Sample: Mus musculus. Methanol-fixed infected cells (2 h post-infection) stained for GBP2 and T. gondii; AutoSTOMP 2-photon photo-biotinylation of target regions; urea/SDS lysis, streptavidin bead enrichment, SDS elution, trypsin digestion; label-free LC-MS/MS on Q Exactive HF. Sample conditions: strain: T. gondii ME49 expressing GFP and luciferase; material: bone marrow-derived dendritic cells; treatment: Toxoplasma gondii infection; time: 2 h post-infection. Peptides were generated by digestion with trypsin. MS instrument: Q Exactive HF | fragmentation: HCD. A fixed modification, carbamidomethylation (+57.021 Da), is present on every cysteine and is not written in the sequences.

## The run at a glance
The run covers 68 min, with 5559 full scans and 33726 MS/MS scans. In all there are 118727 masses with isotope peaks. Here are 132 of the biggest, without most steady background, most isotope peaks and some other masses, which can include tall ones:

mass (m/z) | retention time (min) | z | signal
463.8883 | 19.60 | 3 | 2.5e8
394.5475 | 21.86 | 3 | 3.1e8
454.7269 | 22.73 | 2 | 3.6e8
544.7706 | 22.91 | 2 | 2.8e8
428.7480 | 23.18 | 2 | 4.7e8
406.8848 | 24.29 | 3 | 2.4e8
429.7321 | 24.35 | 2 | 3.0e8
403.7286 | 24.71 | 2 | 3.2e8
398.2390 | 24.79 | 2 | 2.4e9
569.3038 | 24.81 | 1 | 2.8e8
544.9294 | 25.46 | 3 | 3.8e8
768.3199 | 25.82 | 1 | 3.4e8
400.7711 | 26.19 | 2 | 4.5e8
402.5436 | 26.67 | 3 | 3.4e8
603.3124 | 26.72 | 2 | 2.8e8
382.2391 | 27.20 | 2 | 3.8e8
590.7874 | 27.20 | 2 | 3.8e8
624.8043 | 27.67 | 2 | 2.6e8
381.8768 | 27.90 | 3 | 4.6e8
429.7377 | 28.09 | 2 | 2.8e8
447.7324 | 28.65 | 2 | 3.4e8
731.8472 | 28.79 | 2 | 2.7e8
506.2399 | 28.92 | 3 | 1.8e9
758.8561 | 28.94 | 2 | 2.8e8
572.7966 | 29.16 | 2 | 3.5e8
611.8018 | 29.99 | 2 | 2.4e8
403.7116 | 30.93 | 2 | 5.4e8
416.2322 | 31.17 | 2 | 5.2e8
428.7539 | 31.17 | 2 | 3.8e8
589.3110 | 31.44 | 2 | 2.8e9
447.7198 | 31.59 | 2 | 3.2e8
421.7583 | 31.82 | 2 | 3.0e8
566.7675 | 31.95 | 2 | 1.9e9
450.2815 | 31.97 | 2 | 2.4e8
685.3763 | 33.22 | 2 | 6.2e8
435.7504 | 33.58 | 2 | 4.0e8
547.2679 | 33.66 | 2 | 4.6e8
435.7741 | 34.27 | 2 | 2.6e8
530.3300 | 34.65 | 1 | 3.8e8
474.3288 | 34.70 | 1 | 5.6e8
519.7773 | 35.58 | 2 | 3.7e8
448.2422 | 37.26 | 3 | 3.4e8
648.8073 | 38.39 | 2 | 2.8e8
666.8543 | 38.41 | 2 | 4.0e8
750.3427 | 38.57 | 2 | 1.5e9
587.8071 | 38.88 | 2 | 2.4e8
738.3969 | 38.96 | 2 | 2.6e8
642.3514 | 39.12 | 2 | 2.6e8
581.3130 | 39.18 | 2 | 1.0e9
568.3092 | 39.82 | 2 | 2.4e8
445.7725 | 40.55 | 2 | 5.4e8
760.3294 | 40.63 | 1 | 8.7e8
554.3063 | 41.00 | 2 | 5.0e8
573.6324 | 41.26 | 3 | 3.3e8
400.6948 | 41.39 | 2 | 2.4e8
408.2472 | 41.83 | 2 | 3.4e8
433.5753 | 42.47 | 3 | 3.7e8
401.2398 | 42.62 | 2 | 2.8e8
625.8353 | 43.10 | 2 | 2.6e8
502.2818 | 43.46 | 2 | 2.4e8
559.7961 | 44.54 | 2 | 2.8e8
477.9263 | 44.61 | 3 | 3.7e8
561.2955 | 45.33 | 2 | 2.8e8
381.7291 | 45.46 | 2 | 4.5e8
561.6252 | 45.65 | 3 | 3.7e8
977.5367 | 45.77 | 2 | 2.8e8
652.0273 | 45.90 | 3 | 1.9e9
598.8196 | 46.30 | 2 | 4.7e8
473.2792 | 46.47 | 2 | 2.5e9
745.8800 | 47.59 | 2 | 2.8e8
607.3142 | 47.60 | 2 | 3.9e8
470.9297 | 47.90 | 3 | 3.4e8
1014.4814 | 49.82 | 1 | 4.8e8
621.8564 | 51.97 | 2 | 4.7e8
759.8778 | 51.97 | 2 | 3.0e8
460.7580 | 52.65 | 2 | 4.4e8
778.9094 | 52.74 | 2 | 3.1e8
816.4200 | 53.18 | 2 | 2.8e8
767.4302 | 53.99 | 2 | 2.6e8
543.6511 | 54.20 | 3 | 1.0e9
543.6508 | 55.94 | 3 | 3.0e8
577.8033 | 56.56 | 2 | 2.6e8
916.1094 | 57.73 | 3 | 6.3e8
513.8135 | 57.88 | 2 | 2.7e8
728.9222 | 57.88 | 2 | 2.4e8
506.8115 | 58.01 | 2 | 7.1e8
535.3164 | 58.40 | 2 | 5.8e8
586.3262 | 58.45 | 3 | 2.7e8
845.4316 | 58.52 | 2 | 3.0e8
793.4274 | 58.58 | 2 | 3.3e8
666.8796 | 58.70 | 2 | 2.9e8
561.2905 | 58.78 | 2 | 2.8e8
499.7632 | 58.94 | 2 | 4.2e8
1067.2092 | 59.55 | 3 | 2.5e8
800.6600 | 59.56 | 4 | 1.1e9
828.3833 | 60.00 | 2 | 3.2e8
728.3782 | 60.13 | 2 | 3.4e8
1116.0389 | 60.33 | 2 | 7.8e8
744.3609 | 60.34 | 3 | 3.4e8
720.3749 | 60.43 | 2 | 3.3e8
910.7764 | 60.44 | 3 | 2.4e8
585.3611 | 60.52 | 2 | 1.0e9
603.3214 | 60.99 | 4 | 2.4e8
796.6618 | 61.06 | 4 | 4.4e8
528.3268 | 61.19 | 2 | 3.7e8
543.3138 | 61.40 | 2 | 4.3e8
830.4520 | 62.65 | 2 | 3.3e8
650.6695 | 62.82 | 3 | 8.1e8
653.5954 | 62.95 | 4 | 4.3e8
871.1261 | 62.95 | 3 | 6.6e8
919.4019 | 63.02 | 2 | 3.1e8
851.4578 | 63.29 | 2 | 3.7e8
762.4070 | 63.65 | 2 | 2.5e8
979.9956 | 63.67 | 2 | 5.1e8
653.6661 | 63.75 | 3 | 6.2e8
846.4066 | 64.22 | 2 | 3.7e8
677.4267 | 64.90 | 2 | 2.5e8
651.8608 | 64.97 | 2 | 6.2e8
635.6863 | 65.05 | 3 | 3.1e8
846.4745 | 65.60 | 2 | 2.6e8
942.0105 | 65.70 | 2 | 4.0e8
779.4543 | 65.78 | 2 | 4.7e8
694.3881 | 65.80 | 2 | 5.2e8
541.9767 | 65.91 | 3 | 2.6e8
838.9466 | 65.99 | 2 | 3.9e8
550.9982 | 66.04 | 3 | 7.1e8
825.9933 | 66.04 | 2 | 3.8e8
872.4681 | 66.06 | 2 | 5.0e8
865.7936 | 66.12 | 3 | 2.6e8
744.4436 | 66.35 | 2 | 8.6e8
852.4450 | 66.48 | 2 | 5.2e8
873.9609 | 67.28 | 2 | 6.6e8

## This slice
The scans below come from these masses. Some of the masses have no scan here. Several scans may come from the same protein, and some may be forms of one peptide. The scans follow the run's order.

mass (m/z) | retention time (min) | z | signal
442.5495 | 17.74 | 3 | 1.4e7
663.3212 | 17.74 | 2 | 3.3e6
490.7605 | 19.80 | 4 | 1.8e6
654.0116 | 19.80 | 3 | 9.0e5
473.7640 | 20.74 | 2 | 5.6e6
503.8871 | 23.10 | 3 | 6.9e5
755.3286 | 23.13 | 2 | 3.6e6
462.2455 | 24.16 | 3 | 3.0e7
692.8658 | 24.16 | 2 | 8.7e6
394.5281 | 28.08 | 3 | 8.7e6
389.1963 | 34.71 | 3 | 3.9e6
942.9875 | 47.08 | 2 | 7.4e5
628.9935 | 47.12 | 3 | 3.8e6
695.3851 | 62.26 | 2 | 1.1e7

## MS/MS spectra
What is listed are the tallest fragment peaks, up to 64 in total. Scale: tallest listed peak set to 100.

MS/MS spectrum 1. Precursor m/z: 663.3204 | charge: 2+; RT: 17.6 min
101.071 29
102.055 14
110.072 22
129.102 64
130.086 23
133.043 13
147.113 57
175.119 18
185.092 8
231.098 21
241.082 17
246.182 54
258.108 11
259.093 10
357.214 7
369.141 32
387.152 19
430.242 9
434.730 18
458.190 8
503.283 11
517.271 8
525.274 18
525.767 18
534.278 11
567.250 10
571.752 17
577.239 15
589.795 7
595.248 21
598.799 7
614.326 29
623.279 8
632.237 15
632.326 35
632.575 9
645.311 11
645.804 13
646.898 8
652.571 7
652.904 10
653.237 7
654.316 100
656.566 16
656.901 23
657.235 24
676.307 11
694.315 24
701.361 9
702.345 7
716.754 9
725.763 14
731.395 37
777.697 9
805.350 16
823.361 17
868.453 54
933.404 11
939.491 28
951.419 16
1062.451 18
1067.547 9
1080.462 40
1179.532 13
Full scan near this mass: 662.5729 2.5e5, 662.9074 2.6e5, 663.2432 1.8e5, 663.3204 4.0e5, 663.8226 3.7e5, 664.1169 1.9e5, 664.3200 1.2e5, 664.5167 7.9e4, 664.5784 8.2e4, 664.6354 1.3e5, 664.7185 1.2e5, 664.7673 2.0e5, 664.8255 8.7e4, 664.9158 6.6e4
Fragment assignments: 147.113: y1 +K; 246.182: y2 +V; 503.283: y4 +QE; 632.326: y5 +E; 731.395: y6 +V; 868.453: y7 +H; 434.730: y7(2+); 939.491: y8 +A; 1067.547: y9 +Q; 534.278: y9(2+); 598.799: y10(2+) +E; 259.093: b2 +EE; 387.152: b3 +Q; 458.190: b4 +A; 595.248: b5 +H; 694.315: b6 +V; 823.361: b7 +E; 951.419: b8 +Q; 1080.462: b9 +E; 1179.532: b10 +V; 129.102: y1-H2O; 130.086: y1-NH3; 357.214: y3-H2O; 525.274: y9-H2O(2+); 525.767: y9-NH3(2+); 589.795: y10-H2O(2+); 241.082: b2-H2O; 369.141: b3-H2O; 577.239: b5-H2O; 676.307: b6-H2O; 805.350: b7-H2O; 933.404: b8-H2O; 1062.451: b9-H2O; 102.055: a1; 231.098: a2; 567.250: a5; 654.316: parent-H2O(2+); 258.108: internal-EQ; 101.071: imm(Q); 110.072: imm(H)
Peptide call: EEQAHVEQEVK
P(correct): 99%

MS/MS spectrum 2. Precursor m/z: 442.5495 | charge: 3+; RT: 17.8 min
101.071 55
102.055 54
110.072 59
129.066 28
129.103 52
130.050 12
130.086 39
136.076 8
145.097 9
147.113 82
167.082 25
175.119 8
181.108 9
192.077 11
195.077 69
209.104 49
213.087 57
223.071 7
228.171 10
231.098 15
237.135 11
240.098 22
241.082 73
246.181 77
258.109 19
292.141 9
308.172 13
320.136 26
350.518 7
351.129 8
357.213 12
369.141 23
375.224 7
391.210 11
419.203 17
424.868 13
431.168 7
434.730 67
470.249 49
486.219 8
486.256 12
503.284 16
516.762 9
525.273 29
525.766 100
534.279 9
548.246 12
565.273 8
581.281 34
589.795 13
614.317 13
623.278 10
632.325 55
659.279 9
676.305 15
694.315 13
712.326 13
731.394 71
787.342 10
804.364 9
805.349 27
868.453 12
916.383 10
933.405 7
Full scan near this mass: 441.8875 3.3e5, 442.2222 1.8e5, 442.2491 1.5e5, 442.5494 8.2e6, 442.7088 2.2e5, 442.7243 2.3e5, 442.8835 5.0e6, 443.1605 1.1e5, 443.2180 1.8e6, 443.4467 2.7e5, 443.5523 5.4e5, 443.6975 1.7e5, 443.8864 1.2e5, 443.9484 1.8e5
Same neutral mass as scan 1, at another charge and at about the same time. Shared peaks include that scan's y1, y2, y4, y5, y6, y7, y7(2+) and y9(2+).
Fragment assignments: 147.113: y1 +K; 246.181: y2 +V; 375.224: y3 +E; 503.284: y4 +Q; 632.325: y5 +E; 731.394: y6 +V; 868.453: y7 +H; 434.730: y7(2+); 470.249: y8(2+) +A; 534.279: y9(2+) +Q; 694.315: b6; 129.103: y1-H2O; 130.086: y1-NH3; 228.171: y2-H2O; 357.213: y3-H2O; 486.256: y4-NH3; 614.317: y5-H2O; 525.273: y9-H2O(2+); 525.766: y9-NH3(2+); 589.795: y10-H2O(2+); 241.082: b2-H2O; 369.141: b3-H2O; 676.305: b6-H2O; 805.349: b7-H2O; 933.405: b8-H2O; 102.055: a1; 231.098: a2; 181.108: internal-AH-CO; 209.104: internal-AH; 237.135: internal-HV; 240.098: internal-EQ-H2O; 258.109: internal-EQ; 308.172: internal-AHV; 486.219: internal-VEQE; 101.071: imm(Q); 110.072: imm(H)
Peptide call: EEQAHVEQEVK
P(correct): 99%

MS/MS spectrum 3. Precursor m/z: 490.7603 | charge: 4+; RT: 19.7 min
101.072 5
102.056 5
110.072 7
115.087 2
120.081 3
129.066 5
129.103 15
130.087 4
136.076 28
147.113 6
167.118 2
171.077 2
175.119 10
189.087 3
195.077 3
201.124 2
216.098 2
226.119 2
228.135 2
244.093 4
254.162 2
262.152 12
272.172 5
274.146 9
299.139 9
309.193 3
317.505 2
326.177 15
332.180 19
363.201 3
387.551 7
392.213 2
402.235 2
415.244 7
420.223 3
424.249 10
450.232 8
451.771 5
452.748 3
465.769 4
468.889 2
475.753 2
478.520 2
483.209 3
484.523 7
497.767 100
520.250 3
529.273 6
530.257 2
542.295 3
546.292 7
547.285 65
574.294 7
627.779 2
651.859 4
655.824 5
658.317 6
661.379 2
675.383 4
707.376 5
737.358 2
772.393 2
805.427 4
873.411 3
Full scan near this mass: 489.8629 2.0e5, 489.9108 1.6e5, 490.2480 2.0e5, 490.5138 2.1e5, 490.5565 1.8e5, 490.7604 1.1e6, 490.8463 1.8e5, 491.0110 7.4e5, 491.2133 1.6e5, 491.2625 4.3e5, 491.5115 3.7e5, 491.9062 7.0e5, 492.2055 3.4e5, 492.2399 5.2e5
Fragment assignments: 175.119: y1 +R; 363.201: y3 +ST; 450.232: y4 +S; 547.285: y5 +P; 274.146: y5(2+); 772.393: y7 +PQ; 254.162: b2 +RP; 424.249: b8(2+); 497.767: b9(2+) +M[+15.9949]; 332.180: b9(3+); 546.292: b10(2+) +P; 707.376: b13(2+) +PPQ; 529.273: y5-H2O; 530.257: y5-NH3; 658.317: y6-NH3; 415.244: b8-H2O(2+); 171.077: internal-ST-H2O; 189.087: internal-ST; 226.119: internal-PQ; 420.223: internal-PPPQ; 101.072: imm(Q)
Peptide call: RPAPARPTM[+15.9949]PPPQPSSTR
P(correct): 99%

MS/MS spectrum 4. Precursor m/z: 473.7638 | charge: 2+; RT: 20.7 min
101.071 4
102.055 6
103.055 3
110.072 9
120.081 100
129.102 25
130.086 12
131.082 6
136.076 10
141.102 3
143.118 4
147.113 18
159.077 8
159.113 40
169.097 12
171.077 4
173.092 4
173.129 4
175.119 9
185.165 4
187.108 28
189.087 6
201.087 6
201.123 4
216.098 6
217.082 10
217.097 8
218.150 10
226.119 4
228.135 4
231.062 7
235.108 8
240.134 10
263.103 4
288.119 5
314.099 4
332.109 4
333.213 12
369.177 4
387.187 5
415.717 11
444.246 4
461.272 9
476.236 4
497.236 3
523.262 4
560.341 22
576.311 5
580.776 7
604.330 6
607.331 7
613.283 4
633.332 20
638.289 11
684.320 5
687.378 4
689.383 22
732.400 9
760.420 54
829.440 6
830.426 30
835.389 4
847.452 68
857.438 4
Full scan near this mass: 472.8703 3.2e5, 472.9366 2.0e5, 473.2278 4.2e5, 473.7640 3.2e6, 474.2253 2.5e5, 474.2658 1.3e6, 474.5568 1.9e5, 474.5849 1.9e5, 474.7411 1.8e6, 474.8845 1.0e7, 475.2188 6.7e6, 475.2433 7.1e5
Fragment assignments: 147.113: y1 +K; 333.213: y3 +SV; 461.272: y4 +Q; 560.341: y5 +V; 689.383: y6 +E; 760.420: y7 +A; 847.452: y8 +S; 187.108: b2 +VS; 387.187: b4 +AE; 129.102: y1-H2O; 130.086: y1-NH3; 444.246: y4-NH3; 829.440: y8-H2O; 830.426: y8-NH3; 415.717: y8-NH3(2+); 169.097: b2-H2O; 240.134: b3-H2O; 369.177: b4-H2O; 684.320: b7-NH3; 159.113: a2; 131.082: internal-SA-CO; 159.077: internal-SA; 173.092: internal-AE-CO; 201.087: internal-AE; 216.098: internal-QS; 228.135: internal-VQ; 288.119: internal-SAE; 101.071: imm(Q); 102.055: imm(E)
Peptide call: VSAEVQSVK
P(correct): 99%

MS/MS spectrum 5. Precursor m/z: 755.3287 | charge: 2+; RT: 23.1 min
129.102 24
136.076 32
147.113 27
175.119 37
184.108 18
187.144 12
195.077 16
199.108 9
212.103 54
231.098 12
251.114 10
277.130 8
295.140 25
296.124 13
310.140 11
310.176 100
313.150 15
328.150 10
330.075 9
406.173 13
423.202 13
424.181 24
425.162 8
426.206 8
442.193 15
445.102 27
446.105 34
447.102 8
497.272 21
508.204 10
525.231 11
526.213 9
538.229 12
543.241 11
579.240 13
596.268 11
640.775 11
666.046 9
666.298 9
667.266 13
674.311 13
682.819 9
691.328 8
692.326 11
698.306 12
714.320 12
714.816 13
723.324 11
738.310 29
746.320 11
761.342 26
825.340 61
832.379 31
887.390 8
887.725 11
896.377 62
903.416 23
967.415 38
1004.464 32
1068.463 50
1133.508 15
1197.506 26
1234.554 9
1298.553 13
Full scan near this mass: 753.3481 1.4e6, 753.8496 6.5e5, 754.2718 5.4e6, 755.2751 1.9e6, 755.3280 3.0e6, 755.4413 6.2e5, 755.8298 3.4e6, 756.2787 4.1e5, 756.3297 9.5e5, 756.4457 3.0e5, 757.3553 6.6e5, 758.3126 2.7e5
Fragment assignments: 175.119: y1 +R; 423.202: y3 +M[+15.9949]T; 538.229: y4 +D; 667.266: y5 +E; 738.310: y6 +A; 825.340: y7 +S; 896.377: y8 +A; 967.415: y9 +A; 1068.463: y10 +T; 1197.506: y11 +E; 1298.553: y12 +T; 698.306: y13(2+) +P; 212.103: b2 +NP; 313.150: b3 +T; 442.193: b4 +E; 543.241: b5 +T; 406.173: y3-NH3; 674.311: y6-CH4SO; 761.342: y7-CH4SO; 832.379: y8-CH4SO; 903.416: y9-CH4SO; 1004.464: y10-CH4SO; 1133.508: y11-CH4SO; 1234.554: y12-CH4SO; 640.775: y12-H2O(2+); 195.077: b2-NH3; 295.140: b3-H2O; 296.124: b3-NH3; 424.181: b4-H2O; 425.162: b4-NH3; 525.231: b5-H2O; 526.213: b5-NH3; 596.268: b6-H2O; 184.108: a2; 723.324: parent-CH4SO(2+); 746.320: parent-H2O(2+); 199.108: internal-PT; 231.098: internal-TE; 310.140: internal-PTE-H2O; 328.150: internal-PTE
Peptide call: NPTETAASAEDM[+15.9949]TR
P(correct): 99%

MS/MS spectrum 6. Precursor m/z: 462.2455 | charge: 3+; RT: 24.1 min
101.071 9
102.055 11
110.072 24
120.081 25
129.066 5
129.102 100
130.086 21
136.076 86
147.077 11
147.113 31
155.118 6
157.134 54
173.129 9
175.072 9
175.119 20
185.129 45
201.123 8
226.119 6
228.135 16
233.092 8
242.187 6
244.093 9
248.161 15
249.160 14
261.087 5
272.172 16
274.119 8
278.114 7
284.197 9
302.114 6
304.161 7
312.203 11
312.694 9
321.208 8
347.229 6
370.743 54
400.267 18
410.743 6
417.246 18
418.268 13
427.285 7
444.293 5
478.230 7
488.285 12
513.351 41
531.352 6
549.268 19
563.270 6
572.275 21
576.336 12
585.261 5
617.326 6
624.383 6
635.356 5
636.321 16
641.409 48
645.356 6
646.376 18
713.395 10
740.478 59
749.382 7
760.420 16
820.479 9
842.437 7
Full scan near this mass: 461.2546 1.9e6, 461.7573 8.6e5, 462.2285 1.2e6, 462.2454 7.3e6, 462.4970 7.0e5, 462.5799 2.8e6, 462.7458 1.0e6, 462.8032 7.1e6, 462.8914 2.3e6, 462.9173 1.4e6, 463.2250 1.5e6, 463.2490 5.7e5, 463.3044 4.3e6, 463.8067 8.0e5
Fragment assignments: 147.113: y1 +K; 576.336: y5; 713.395: y6 +H; 842.437: y7 +E; 572.275: y9(2+) +DW; 636.321: y10(2+) +K; 242.187: b2 +LK; 563.270: b9(2+); 129.102: y1-H2O; 130.086: y1-NH3; 101.071: imm(Q); 102.055: imm(E); 110.072: imm(H)
Peptide call: LKDWEHSQTLK
P(correct): 90%

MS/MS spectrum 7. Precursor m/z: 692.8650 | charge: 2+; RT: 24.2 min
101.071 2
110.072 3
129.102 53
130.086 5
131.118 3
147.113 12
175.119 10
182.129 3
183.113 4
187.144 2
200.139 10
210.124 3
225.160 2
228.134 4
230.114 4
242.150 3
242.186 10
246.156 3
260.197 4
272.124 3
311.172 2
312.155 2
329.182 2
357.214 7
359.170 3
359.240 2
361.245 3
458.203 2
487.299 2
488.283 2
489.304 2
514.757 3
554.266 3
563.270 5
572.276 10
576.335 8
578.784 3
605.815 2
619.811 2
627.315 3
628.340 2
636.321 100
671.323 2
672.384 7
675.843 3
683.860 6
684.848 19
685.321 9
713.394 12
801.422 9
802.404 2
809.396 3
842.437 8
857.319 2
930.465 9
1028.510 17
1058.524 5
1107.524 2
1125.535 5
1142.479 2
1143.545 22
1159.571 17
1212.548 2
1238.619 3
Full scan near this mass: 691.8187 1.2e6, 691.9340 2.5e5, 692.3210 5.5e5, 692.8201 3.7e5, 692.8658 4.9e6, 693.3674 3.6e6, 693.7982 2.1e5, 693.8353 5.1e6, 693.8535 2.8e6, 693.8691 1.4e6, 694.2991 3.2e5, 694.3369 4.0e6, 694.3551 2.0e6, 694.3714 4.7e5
Same neutral mass as scan 6, in a different charge state and at about the same time. Recurring here: that scan's b2, b9(2+), y1, y5, y6, y7, y9(2+) and y10(2+).
Fragment assignments: 147.113: y1 +K; 260.197: y2 +L; 361.245: y3 +T; 489.304: y4 +Q; 576.335: y5 +S; 713.394: y6 +H; 842.437: y7 +E; 1028.510: y8 +W; 514.757: y8(2+); 1143.545: y9 +D; 572.276: y9(2+); 636.321: y10(2+) +K; 242.186: b2 +LK; 357.214: b3 +D; 809.396: b6 +WEH; 1125.535: b9 +SQT; 563.270: b9(2+); 1238.619: b10 +L; 619.811: b10(2+); 129.102: y1-H2O; 130.086: y1-NH3; 627.315: y10-H2O(2+); 225.160: b2-NH3; 1107.524: b9-H2O; 554.266: b9-H2O(2+); 683.860: parent-H2O(2+); 230.114: internal-QT; 101.071: imm(Q); 110.072: imm(H)
Peptide call: LKDWEHSQTLK
P(correct): 99%
Apparently also in the isolation window: QVTQEEGQQLAR (2+, m/z 693.85): 175.119: y1; 228.134: b2; 246.156: y2; 329.182: b3; 359.240: y3; 487.299: y4; 672.384: y6; 801.422: y7; 930.465: y8; 1058.524: y9; 1159.571: y10

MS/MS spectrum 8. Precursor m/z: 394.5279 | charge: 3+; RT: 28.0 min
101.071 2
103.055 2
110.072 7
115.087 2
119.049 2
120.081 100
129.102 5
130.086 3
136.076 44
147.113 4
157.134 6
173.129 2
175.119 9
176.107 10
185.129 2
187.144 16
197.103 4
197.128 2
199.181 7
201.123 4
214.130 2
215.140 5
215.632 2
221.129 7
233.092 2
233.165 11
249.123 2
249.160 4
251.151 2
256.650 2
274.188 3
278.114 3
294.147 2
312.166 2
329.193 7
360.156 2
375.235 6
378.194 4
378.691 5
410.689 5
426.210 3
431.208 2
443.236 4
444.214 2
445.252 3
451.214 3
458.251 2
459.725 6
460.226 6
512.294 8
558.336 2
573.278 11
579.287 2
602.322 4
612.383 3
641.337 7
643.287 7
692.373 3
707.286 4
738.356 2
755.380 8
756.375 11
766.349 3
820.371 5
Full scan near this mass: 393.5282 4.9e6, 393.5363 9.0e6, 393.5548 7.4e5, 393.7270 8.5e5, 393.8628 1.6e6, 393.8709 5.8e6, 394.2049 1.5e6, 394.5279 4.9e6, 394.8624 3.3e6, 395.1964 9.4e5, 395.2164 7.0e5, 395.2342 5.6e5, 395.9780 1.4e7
Fragment assignments: 147.113: y1 +K; 294.147: y2 +M[+15.9949]; 431.208: y3 +H; 707.286: y5 +M[+15.9949]E; 820.371: y6 +I; 410.689: y6(2+); 249.123: b2 +FT; 129.102: y1-H2O; 130.086: y1-NH3; 643.287: y5-CH4SO; 756.375: y6-CH4SO; 378.691: y6-CH4SO(2+); 221.129: a2; 110.072: imm(H); 120.081: imm(F)
Peptide call: FTIIM[+15.9949]EHM[+15.9949]K
P(correct): 99%
Apparently also in the isolation window: FLYNEHTVR (3+, m/z 393.54): 175.119: y1; 274.188: y2; 375.235: y3; 512.294: y4; 641.337: y5; 755.380: y6

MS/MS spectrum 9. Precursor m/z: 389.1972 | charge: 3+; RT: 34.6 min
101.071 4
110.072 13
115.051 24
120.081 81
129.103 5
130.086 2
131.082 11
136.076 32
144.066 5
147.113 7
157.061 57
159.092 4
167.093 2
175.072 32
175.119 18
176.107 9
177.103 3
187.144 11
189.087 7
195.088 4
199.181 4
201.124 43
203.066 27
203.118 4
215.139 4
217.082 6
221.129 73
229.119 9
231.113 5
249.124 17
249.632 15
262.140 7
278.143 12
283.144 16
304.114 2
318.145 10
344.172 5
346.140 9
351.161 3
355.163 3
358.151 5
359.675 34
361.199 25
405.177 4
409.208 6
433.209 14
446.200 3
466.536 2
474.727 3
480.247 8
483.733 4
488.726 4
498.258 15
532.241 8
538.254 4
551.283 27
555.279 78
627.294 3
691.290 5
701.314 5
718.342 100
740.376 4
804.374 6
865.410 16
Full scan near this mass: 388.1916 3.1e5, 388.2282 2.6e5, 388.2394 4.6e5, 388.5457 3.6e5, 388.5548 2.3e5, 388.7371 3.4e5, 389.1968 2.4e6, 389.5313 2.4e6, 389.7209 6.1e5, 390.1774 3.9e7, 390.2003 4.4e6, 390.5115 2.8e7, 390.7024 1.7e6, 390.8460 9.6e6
Relative to scan 8, this peptide measures about 15.99 Da lighter. Recurring here: scan 8's b2 and y1. Shifted by that mass: scan 8's y5 to 691.290, y6 to 804.374.
Fragment assignments: 147.113: y1 +K; 691.290: y5; 804.374: y6 +I; 249.124: b2 +FT; 129.103: y1-H2O; 130.086: y1-NH3; 627.294: y5-CH4SO; 740.376: y6-CH4SO; 231.113: b2-H2O; 221.129: a2; 110.072: imm(H); 120.081: imm(F)
Peptide call: FTIIMEHM[+15.9949]K
P(correct): 50%
Other candidates: FTIIM[+15.9949]EHMK, 45%
These differ only in where the modification sits.
Apparently also in the isolation window: SDTFYGHWR (3+, m/z 390.18): 175.119: y1; 203.066: b2; 304.114: b3; 361.199: y2; 498.258: y3; 555.279: y4; 718.342: y5; 865.410: y6

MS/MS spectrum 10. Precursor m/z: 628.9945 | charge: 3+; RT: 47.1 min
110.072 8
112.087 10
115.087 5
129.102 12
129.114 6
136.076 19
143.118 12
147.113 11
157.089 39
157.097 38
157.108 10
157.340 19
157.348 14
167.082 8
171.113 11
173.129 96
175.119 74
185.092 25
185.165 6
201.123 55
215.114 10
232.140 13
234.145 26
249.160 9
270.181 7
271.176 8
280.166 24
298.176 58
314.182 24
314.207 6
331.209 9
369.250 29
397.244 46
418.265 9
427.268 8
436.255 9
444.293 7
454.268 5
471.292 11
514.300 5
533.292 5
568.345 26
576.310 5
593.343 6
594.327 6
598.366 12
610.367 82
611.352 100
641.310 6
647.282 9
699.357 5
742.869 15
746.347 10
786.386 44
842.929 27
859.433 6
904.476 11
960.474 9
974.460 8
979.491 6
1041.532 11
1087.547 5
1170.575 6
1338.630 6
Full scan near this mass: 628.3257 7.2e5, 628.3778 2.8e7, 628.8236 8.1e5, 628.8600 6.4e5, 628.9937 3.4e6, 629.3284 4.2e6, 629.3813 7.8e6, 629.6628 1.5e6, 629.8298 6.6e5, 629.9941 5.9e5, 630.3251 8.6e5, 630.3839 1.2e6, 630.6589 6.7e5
Fragment assignments: 147.113: y1 +K; 234.145: y2 +S; 418.265: y4 +AI; 533.292: y5 +D; 904.476: y9; 1041.532: y10 +H; 1170.575: y11 +E; 699.357: y13(2+) +VQ; 742.869: y14(2+) +S; 786.386: y15(2+) +S; 842.929: y16(2+) +I; 201.123: b2 +SL; 314.207: b3 +I; 129.102: y1-H2O; 641.310: y12-NH3(2+); 173.129: a2; 110.072: imm(H)
Peptide call: SLISSVQEHGNSLDAISK
P(correct): 99%

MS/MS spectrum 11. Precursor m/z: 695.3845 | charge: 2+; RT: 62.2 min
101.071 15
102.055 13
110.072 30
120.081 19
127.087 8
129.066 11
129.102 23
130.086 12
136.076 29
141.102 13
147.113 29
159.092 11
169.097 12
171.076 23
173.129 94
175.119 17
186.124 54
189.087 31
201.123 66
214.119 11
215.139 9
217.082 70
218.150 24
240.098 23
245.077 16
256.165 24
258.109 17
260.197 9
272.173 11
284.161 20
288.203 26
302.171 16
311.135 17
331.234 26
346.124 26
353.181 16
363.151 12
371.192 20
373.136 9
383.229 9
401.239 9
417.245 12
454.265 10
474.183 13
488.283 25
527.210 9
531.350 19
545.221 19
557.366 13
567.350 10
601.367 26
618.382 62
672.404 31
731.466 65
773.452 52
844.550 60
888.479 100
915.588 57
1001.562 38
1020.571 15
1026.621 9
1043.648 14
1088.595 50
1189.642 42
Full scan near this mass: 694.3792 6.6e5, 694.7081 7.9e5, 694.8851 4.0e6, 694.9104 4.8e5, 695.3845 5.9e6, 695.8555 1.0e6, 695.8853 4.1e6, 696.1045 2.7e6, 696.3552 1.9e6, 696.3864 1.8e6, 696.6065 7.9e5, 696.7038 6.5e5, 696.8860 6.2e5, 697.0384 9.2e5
Fragment assignments: 175.119: y1 +R; 288.203: y2 +L; 417.245: y3 +E; 488.283: y4 +A; 601.367: y5 +L; 672.404: y6 +A; 773.452: y7 +T; 888.479: y8 +D; 1001.562: y9 +L; 1088.595: y10 +S; 1189.642: y11 +T; 201.123: b2 +SL; 302.171: b3 +T; 284.161: b3-H2O; 371.192: b4-H2O; 173.129: a2; 256.165: internal-ALA; 102.055: imm(E)
Peptide call: SLTSLDTALAELR
P(correct): 99%

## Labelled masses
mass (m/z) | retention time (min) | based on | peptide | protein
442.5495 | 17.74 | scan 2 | EEQAHVEQEVK | Msr1
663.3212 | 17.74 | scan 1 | EEQAHVEQEVK | Msr1
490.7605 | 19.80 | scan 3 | RPAPARPTM[+15.9949]PPPQPSSTR | Sh3bp1
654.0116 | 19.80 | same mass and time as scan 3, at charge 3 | RPAPARPTM[+15.9949]PPPQPSSTR | Sh3bp1
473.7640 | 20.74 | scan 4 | VSAEVQSVK | Msr1
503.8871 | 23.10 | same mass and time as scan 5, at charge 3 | NPTETAASAEDM[+15.9949]TR | Sh3bp1
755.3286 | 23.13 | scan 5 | NPTETAASAEDM[+15.9949]TR | Sh3bp1
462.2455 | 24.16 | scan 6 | LKDWEHSQTLK | Msr1
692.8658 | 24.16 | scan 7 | LKDWEHSQTLK | Msr1
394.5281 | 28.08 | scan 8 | FTIIM[+15.9949]EHM[+15.9949]K | Msr1
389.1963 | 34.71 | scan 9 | FTIIMEHM[+15.9949]K (site uncertain) | Msr1
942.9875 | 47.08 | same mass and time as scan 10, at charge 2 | SLISSVQEHGNSLDAISK | Msr1
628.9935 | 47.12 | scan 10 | SLISSVQEHGNSLDAISK | Msr1
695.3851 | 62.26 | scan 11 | SLTSLDTALAELR | Sh3bp1

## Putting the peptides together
- Scans 1, 2, 4, 6, 7, 8, 9 and 10: 5 peptides of Macrophage scavenger receptor types I and II (Msr1, P30204). These scans cover residues 115-123, 165-182, 226-245 and 260-270 of its 458 residues.
- Scans 3, 5 and 11: 3 peptides of SH3 domain-binding protein 1 (Sh3bp1, P55194). These scans cover residues 241-253, 541-554 and 558-575 of its 680 residues.